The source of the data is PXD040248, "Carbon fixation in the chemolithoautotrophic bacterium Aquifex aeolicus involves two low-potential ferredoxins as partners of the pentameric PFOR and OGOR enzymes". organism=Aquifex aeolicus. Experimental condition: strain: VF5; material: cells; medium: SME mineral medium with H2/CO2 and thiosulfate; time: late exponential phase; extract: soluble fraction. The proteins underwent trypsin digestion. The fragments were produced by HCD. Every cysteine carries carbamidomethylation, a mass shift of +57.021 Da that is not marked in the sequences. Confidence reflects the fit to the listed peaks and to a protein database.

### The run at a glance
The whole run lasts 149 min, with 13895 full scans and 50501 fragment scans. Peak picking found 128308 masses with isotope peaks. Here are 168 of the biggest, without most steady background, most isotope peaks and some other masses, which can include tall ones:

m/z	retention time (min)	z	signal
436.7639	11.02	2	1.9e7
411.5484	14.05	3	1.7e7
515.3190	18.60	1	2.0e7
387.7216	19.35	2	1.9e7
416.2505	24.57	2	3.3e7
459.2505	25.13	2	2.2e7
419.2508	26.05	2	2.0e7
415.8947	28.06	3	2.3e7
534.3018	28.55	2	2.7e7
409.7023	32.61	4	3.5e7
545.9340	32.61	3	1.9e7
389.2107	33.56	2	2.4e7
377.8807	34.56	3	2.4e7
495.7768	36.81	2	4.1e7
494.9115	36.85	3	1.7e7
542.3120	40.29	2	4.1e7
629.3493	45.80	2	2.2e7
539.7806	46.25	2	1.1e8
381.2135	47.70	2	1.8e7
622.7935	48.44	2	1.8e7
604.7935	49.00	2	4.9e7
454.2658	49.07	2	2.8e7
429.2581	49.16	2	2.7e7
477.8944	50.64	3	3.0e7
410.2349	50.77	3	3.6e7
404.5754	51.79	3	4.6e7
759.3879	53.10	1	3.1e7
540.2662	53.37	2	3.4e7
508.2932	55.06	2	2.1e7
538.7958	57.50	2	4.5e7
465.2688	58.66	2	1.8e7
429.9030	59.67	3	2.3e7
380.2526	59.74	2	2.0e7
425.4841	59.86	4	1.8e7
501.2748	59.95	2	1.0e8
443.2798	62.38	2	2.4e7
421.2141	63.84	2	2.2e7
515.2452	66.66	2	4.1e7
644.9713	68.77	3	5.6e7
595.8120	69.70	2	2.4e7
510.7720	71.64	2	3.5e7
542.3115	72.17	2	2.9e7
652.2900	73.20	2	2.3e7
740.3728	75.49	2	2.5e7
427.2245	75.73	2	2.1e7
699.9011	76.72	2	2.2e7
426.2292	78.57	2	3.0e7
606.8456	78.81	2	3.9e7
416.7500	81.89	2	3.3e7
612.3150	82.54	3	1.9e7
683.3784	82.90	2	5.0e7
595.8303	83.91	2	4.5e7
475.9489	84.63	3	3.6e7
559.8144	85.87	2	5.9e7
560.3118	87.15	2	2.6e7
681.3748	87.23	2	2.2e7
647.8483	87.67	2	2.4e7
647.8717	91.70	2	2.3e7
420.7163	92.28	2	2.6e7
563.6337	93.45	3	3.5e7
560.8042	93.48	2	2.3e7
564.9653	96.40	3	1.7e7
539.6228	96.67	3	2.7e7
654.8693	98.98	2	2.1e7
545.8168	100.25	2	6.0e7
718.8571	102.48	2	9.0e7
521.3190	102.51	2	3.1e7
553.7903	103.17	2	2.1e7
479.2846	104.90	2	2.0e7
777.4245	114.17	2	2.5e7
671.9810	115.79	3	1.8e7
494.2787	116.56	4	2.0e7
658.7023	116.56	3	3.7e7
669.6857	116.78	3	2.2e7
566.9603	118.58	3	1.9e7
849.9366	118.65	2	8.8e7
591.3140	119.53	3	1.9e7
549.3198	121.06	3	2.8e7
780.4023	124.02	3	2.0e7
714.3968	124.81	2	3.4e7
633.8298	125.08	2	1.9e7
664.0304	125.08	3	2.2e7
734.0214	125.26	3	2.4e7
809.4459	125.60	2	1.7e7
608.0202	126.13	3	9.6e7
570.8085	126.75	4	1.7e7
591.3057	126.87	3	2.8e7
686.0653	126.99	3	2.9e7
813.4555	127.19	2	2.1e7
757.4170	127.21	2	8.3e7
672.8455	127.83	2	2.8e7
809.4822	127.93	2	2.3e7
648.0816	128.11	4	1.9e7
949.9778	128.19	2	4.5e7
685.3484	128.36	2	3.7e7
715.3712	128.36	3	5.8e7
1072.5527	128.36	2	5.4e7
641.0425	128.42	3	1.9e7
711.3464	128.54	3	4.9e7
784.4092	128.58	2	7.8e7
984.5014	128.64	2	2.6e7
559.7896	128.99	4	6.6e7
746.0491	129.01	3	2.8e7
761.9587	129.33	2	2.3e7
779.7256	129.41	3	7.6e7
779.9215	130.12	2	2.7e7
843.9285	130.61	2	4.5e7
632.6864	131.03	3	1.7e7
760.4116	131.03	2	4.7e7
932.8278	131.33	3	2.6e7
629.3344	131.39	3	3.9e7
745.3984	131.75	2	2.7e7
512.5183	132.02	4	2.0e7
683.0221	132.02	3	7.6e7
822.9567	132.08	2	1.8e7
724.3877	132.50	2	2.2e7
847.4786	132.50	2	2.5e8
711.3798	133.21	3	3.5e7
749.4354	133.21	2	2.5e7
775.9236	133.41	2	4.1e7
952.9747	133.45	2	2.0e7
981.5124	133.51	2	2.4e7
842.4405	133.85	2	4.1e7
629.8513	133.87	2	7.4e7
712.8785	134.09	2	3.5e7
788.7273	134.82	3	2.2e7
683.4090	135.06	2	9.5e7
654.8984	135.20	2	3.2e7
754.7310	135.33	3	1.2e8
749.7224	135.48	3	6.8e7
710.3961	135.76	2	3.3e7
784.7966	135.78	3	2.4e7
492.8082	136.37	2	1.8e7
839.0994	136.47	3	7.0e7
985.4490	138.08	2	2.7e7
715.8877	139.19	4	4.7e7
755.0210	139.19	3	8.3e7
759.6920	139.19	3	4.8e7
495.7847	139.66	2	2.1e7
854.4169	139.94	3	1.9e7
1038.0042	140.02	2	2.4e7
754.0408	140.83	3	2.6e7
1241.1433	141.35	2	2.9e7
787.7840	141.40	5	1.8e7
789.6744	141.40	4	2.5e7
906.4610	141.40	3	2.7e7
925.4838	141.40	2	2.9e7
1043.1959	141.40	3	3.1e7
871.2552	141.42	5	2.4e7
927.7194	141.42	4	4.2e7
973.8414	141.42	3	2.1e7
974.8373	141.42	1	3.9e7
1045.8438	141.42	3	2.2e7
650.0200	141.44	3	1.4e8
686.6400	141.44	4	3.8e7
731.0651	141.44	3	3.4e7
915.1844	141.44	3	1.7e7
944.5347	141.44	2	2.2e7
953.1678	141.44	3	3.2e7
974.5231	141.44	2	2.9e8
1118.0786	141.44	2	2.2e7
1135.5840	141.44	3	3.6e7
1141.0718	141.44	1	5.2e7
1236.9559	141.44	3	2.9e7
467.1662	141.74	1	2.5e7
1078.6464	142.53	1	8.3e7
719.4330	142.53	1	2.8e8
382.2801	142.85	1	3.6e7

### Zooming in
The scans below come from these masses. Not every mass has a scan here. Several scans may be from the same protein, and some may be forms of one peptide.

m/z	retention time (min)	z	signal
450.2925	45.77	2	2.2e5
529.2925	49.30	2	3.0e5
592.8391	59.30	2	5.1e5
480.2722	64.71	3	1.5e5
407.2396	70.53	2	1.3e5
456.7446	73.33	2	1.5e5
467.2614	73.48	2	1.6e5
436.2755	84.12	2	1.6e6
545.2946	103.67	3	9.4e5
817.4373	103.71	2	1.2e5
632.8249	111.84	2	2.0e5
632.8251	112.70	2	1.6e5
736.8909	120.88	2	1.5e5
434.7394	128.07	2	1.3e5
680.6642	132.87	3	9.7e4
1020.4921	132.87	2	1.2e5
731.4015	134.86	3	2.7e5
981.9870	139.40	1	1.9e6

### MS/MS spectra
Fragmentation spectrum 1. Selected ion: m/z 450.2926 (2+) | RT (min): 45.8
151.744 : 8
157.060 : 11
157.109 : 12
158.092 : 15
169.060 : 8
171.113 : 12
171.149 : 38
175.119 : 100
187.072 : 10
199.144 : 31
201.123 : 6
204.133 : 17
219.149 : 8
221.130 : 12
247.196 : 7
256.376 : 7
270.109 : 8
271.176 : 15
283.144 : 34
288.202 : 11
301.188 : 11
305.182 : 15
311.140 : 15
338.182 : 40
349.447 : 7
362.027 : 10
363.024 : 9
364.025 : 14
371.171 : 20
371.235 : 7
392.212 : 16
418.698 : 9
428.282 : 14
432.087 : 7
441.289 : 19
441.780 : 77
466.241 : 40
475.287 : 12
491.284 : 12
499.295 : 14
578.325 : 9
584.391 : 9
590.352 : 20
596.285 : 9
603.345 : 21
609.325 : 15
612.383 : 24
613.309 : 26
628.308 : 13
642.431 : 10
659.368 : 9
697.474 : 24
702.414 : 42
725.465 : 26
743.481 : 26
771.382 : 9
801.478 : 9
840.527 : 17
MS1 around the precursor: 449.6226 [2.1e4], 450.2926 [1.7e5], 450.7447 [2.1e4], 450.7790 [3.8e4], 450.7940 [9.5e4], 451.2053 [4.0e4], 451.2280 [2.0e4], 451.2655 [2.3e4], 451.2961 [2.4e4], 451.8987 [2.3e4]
Putative peptide: RTLQLLR
Conf.: confident
Interpreted peaks:
mz,ion
157.109,y1-H2O
158.092,y1-NH3
175.119,y1
271.176,y2-NH3
288.202,y2
371.235,b3
441.289,p-H2O²⁺
441.780,p-NH3²⁺
499.295,b4
584.391,a5
612.383,b5
642.431,y5
697.474,a6
725.465,b6
743.481,y6

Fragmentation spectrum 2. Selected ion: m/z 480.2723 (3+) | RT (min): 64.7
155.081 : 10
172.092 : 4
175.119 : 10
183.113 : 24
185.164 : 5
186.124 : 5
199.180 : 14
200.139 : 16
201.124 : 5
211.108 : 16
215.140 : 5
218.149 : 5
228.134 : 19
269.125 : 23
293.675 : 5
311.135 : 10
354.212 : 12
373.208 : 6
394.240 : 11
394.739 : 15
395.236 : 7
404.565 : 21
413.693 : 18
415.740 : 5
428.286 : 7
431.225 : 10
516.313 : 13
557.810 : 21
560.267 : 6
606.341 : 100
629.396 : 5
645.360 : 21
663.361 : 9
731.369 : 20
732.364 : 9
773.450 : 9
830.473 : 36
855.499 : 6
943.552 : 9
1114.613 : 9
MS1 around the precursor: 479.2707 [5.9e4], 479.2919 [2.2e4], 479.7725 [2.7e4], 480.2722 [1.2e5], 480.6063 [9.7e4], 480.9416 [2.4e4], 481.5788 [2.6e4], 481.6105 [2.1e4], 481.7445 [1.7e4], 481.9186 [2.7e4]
Putative peptide: INPGNIGKEEIVR
Conf.: confident
Interpreted peaks:
mz,ion
155.081,internal-PG
175.119,y1
186.124,internal-GK
200.139,a2
211.108,b2-NH3
228.134,b2
269.125,internal-NPG
404.565,y11³⁺
415.740,y7²⁺
516.313,y4
557.810,y10²⁺
606.341,y11²⁺
645.360,y5
663.361,y12²⁺
773.450,y6
830.473,y7
943.552,y8
1114.613,y10

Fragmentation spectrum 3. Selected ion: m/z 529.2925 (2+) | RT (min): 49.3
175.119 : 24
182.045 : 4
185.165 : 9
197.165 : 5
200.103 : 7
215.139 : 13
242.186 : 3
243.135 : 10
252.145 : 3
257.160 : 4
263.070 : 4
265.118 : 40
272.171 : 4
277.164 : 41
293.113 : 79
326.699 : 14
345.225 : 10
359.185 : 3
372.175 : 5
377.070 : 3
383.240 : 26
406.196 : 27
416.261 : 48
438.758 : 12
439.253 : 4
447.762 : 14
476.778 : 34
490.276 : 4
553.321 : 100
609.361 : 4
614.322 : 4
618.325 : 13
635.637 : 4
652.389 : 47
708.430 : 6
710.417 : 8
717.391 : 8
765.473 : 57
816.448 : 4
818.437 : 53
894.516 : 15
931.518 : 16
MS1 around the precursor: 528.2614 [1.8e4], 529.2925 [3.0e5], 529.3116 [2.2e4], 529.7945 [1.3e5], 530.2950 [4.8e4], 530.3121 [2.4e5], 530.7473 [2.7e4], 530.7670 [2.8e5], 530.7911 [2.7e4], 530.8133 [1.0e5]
Putative peptide: YELVHAAVR
Conf.: confident
Interpreted peaks:
mz,ion
175.119,y1
215.139,internal-EL-CO
243.135,internal-EL
257.160,y2-NH3
265.118,a2
277.164,y5²⁺
293.113,b2
326.699,y6²⁺
345.225,y3
383.240,y7²⁺
406.196,b3
416.261,y4
438.758,y8-H2O²⁺
439.253,y8-NH3²⁺
447.762,y8²⁺
553.321,y5
652.389,y6
765.473,y7
894.516,y8

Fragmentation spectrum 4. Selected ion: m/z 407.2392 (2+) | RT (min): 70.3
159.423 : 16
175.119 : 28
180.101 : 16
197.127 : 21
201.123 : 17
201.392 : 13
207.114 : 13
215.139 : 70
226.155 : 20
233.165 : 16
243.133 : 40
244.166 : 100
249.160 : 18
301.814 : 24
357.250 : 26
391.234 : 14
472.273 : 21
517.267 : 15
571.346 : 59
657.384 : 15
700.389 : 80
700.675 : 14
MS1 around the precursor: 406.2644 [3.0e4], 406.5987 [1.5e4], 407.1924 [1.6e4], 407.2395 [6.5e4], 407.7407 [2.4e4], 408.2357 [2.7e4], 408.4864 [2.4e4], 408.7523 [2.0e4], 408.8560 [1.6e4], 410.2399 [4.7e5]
Putative peptide: IEVDLPK
Conf.: confident
Interpreted peaks:
mz,ion
215.139,a2
226.155,y2-H2O
243.133,b2
244.166,y2
357.250,y3
472.273,y4
571.346,y5
700.389,y6

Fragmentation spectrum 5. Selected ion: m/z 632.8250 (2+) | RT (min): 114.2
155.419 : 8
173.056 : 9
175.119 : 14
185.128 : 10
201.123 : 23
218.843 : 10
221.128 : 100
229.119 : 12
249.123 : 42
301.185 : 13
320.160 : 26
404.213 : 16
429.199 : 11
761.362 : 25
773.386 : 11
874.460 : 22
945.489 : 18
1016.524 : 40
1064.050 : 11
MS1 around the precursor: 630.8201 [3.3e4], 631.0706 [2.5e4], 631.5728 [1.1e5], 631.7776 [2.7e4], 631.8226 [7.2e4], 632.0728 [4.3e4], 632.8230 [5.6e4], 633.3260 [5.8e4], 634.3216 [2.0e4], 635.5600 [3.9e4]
Putative peptide: TFAAIEDIAEGK
Conf.: probable
Interpreted peaks:
mz,ion
185.128,internal-AI
201.123,internal-DI-CO
221.128,a2
229.119,internal-DI
249.123,b2
320.160,b3
404.213,y4
429.199,internal-AIED
761.362,y7
945.489,y9
1016.524,y10

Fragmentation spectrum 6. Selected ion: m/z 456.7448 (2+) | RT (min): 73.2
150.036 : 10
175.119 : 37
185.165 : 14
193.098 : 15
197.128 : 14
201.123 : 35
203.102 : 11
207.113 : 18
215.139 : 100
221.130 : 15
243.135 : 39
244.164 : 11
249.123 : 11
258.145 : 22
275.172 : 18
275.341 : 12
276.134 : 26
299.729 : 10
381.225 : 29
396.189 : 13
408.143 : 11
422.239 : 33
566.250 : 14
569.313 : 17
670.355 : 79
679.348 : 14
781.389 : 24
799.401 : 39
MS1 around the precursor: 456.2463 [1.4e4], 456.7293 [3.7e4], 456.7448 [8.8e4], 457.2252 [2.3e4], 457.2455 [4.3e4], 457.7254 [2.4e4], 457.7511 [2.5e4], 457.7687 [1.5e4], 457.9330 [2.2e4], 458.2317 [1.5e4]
Putative peptide: LETFFQK
Conf.: confident
Interpreted peaks:
mz,ion
215.139,a2
221.130,internal-TF-CO
243.135,b2
249.123,internal-TF
258.145,y2-NH3
275.172,y2
276.134,internal-FQ
422.239,y3
569.313,y4
670.355,y5
781.389,y6-H2O
799.401,y6

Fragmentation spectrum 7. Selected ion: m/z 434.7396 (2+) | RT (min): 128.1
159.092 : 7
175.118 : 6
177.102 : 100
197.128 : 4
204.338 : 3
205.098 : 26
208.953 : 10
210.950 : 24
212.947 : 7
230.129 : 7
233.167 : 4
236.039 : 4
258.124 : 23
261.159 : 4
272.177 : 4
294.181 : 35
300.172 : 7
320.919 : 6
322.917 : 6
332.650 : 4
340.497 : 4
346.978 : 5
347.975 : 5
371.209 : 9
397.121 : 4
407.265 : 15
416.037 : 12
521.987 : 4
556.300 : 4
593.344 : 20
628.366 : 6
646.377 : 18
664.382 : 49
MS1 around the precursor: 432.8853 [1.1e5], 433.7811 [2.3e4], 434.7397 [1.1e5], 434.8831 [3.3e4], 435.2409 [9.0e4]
Putative peptide: GFAWLFK
Conf.: confident
Interpreted peaks:
mz,ion
159.092,imm(W)
177.102,a2
205.098,b2
233.167,internal-LF-CO
258.124,b3-H2O
261.159,internal-LF
272.177,internal-WL-CO
294.181,y2
300.172,internal-WL
371.209,internal-AWL
407.265,y3
593.344,y4
664.382,y5

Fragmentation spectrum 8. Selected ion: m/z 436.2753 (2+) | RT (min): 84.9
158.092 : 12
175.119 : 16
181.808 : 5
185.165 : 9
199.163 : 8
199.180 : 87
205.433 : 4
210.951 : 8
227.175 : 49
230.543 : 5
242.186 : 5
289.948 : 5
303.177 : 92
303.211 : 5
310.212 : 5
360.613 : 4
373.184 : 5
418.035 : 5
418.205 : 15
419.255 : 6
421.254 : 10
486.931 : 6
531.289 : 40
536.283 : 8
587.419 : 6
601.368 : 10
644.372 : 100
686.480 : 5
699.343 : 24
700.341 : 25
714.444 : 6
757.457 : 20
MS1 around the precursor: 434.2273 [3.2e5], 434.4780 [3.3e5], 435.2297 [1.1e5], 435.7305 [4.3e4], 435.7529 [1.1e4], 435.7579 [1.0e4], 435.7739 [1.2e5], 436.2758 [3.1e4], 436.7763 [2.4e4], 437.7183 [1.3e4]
Putative peptide: unassigned

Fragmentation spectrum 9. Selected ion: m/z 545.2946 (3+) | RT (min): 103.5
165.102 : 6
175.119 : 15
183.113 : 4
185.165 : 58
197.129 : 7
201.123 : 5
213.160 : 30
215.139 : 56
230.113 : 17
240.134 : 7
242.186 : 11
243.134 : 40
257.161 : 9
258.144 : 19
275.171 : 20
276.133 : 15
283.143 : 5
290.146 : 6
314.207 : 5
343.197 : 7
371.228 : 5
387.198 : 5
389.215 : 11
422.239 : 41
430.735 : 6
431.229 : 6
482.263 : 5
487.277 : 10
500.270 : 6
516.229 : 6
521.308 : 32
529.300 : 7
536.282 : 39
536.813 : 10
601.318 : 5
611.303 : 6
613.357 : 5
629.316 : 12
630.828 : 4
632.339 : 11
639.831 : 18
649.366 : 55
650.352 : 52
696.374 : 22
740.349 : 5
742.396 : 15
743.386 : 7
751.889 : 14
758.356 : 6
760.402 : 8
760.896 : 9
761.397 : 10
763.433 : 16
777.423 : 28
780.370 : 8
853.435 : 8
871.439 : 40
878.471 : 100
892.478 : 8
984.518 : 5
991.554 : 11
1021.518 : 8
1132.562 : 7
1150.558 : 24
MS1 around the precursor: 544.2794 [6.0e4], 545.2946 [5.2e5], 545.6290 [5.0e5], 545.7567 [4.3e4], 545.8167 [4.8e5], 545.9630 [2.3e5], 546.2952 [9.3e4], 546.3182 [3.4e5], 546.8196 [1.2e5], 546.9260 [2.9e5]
Putative peptide: LELKEEEIEVFQK
Conf.: confident
Interpreted peaks:
mz,ion
215.139,a2
242.186,internal-LK
243.134,b2
257.161,y2-H2O
258.144,y2-NH3
275.171,y2
276.133,internal-FQ
371.228,internal-ELK
422.239,y3
500.270,internal-ELKE
516.229,internal-KEEE
521.308,y4
613.357,b5
630.828,y10-H2O²⁺
632.339,y5-H2O
639.831,y10²⁺
650.352,y5
696.374,y11²⁺
742.396,b6
751.889,y12-H2O²⁺
760.896,y12²⁺
761.397,y12²⁺+i
763.433,y6
853.435,b7-H2O
871.439,b7
892.478,y7
984.518,b8
1021.518,y8
1150.558,y9
Likely interfering peptide: VLTQLFVDR (2+, m/z 545.82): y1 175.119, b2 213.160, y2 290.146, b3 314.207, y3 389.215, y4 536.282, y5 649.366, y6 777.423, y7 878.471, y8 991.554

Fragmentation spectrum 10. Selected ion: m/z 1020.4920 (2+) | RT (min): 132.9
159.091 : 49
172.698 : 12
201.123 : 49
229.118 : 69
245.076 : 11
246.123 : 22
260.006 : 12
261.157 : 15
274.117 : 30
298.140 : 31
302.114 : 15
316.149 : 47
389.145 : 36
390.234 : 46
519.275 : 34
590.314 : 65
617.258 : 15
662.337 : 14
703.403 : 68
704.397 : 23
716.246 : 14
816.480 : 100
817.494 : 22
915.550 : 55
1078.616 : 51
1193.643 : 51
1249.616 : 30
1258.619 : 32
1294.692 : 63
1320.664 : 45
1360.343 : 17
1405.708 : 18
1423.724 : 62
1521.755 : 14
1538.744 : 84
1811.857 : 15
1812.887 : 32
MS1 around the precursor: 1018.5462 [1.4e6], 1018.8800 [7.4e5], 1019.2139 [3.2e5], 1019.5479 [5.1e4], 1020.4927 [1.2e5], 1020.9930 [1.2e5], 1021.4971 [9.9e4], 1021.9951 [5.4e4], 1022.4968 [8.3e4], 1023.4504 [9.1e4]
Putative peptide: VESWDETDYVILAEGSVK
Conf.: confident
Interpreted peaks:
mz,ion
159.091,imm(W)
201.123,a2
229.118,b2
245.076,internal-DE
246.123,internal-SW-CO
274.117,internal-SW
298.140,b3-H2O
302.114,internal-WD
316.149,b3
389.145,internal-SWD
390.234,y4
519.275,y5
590.314,y6
617.258,b5
703.403,y7
816.480,y8
915.550,y9
1078.616,y10
1193.643,y11
1294.692,y12
1405.708,y13-H2O
1423.724,y13
1521.755,y14-NH3
1538.744,y14
1811.857,y16

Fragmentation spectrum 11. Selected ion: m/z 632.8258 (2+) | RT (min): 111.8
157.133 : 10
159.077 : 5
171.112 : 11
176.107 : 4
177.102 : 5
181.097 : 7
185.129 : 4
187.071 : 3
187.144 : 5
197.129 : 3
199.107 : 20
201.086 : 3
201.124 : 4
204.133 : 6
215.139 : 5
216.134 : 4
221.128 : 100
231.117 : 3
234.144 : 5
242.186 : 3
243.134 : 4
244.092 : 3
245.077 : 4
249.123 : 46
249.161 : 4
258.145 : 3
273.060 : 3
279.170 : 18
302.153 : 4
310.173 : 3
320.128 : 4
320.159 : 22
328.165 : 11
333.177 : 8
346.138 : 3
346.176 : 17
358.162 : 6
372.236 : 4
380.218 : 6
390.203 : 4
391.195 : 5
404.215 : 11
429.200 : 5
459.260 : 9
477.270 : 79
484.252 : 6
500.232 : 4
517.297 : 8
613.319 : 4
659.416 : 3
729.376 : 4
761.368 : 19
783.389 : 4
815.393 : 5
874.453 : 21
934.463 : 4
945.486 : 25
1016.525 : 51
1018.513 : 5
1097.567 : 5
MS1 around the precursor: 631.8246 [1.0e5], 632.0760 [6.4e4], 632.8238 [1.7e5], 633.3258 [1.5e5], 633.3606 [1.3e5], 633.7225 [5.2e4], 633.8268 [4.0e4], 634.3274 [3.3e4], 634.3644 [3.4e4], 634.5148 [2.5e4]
Same precursor as scan 5, but 2 min earlier. Shared peaks include scan 5's b2, b3, y4, y7, y9 and y10.
Putative peptide: TFAAIEDIAEGK
Conf.: confident
Interpreted peaks:
mz,ion
157.133,internal-AI-CO
159.077,internal-EG-CO
185.129,internal-AI
187.071,internal-EG
201.086,internal-AE
204.133,y2
215.139,internal-IE-CO
221.128,a2
231.117,b2-H2O
243.134,internal-IE
245.077,internal-ED
249.123,b2
302.153,b3-H2O
320.159,b3
333.177,y3
358.162,internal-IED
391.195,b4
404.215,y4
429.200,internal-AIED
517.297,y5
761.368,y7
874.453,y8
945.486,y9
1016.525,y10

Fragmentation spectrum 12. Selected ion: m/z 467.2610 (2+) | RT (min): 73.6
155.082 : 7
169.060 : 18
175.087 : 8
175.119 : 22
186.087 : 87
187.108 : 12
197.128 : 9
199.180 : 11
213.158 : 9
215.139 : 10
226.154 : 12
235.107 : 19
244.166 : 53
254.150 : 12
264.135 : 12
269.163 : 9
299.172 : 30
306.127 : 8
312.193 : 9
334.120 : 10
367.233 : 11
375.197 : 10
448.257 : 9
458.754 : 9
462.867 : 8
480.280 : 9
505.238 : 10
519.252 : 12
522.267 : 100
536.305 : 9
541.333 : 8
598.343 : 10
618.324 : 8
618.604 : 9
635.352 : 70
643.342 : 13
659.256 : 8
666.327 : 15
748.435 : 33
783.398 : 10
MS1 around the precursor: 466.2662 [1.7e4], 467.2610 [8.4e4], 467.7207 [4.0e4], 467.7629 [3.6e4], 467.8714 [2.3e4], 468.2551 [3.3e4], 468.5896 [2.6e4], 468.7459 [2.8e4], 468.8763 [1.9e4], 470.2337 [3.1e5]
Putative peptide: ANLIFAER
Conf.: confident
Interpreted peaks:
mz,ion
169.060,b2-NH3
175.119,y1
186.087,b2
299.172,b3
375.197,y3
505.238,y4-NH3
522.267,y4
618.324,y5-NH3
635.352,y5
748.435,y6

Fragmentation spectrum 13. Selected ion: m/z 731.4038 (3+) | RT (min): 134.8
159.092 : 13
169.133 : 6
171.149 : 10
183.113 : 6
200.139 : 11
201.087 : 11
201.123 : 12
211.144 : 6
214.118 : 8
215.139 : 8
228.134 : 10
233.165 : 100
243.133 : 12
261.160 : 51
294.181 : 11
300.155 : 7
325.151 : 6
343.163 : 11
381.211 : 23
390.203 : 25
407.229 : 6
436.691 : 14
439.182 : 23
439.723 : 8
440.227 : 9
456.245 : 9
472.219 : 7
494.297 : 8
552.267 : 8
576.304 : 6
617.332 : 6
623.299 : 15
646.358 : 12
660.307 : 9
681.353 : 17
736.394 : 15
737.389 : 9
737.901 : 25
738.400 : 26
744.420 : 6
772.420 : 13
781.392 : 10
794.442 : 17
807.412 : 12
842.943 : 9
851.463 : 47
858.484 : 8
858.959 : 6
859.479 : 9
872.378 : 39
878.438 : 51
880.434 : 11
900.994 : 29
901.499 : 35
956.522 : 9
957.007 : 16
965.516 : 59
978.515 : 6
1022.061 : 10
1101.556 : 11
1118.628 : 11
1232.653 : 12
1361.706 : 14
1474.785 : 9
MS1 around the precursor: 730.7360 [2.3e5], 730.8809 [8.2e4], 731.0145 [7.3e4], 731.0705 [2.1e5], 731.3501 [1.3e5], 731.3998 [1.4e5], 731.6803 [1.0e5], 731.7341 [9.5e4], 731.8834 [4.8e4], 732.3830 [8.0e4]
Putative peptide: FLEVNLIENPERLEISFK selected as M+2
Conf.: confident
Interpreted peaks:
mz,ion
183.113,internal-IS-H2O
200.139,internal-NL-CO
201.123,internal-IS
214.118,internal-VN
215.139,internal-LE-CO
228.134,internal-NL
233.165,a2
243.133,internal-LE
261.160,b2
294.181,y2
325.151,internal-EVN-H2O
343.163,internal-EVN
381.211,y3
390.203,b3
456.245,internal-LEVN
494.297,y4
681.353,y11²⁺
737.901,y12²⁺
738.400,y12²⁺+i
794.442,y13²⁺
842.943,y14-NH3²⁺
851.463,y14²⁺
900.994,y15²⁺
901.499,y15²⁺+i
956.522,y16-H2O²⁺
957.007,y16-NH3²⁺
965.516,y16²⁺
1022.061,y17²⁺
1118.628,y9
1232.653,y10
1361.706,y11
1474.785,y12

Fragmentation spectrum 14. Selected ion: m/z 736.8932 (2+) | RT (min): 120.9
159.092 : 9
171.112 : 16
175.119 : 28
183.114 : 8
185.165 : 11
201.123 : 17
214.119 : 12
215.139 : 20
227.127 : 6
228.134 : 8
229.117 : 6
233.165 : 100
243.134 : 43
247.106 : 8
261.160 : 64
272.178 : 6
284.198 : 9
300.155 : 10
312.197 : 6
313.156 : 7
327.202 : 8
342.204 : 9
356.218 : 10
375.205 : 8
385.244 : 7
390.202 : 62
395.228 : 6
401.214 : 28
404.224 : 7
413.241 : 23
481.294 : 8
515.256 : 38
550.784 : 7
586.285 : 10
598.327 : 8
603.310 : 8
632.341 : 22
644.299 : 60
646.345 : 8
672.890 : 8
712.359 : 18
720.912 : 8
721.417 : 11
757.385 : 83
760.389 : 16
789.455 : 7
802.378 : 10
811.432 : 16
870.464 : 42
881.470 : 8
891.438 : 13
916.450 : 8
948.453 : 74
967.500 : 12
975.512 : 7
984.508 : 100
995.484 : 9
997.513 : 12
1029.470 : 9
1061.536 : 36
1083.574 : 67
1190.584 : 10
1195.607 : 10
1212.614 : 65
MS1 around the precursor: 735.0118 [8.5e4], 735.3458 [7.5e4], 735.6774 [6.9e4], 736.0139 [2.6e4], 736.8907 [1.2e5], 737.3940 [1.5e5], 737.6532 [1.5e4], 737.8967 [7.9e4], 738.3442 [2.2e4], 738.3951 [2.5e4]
Putative peptide: FLEVNLIENPER
Conf.: confident
Interpreted peaks:
mz,ion
175.119,y1
201.123,internal-EV-CO
214.119,internal-VN
215.139,internal-LE-CO
228.134,internal-NL
229.117,internal-EV
233.165,a2
243.134,internal-LE
261.160,b2
327.202,internal-VNL
342.204,internal-LEV
356.218,internal-LIE
390.202,b3
401.214,y3
515.256,y4
586.285,b5-NH3
603.310,b5
644.299,y5
757.385,y6
870.464,y7
984.508,y8
1083.574,y9
1212.614,y10
Likely interfering peptide: LGLELGMNIETQR (2+, m/z 737.39): b2 171.112, b3 284.198, y3 404.224, b4 413.241, y6 760.389, y7 891.438, y8 948.453, y9 1061.536, y10 1190.584

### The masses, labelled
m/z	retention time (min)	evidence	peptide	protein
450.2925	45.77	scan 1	RTLQLLR	rpoZ
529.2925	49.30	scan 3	YELVHAAVR	rpoZ
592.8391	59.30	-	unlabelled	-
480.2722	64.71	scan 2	INPGNIGKEEIVR	ispG
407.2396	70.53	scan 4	IEVDLPK	ispG
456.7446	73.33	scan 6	LETFFQK	aq_1824
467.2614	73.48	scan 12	ANLIFAER	ispG
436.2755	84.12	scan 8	unlabelled	-
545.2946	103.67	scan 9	LELKEEEIEVFQK	gatC
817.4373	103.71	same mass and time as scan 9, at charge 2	LELKEEEIEVFQK	gatC
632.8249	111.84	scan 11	TFAAIEDIAEGK	rpoZ
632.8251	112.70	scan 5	TFAAIEDIAEGK	rpoZ
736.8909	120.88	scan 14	FLEVNLIENPER	aq_1824
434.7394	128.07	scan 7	GFAWLFK	ispG
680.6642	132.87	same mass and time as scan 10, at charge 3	VESWDETDYVILAEGSVK	aq_1824
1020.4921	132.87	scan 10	VESWDETDYVILAEGSVK	aq_1824
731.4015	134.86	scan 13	FLEVNLIENPERLEISFK selected as M+2	aq_1824
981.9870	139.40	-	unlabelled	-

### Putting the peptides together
- Scans 1, 3, 5 and 11: 3 peptides of DNA-directed RNA polymerase subunit omega (rpoZ, O66570). These scans cover residues 18-33 and 50-61 of its 76 residues.
- Scans 2, 4, 7 and 12: 4 peptides of 4-hydroxy-3-methylbut-2-en-1-yl diphosphate synthase (flavodoxin) (ispG, O67496). These scans cover residues 102-114, 186-193, 271-277 and 320-326 of its 357 residues.
- Scans 6, 10, 13 and 14: 4 peptides of Uncharacterized protein aq_1824 (aq_1824, O67685). These scans cover residues 35-52, 125-131 and 251-268 of its 355 residues.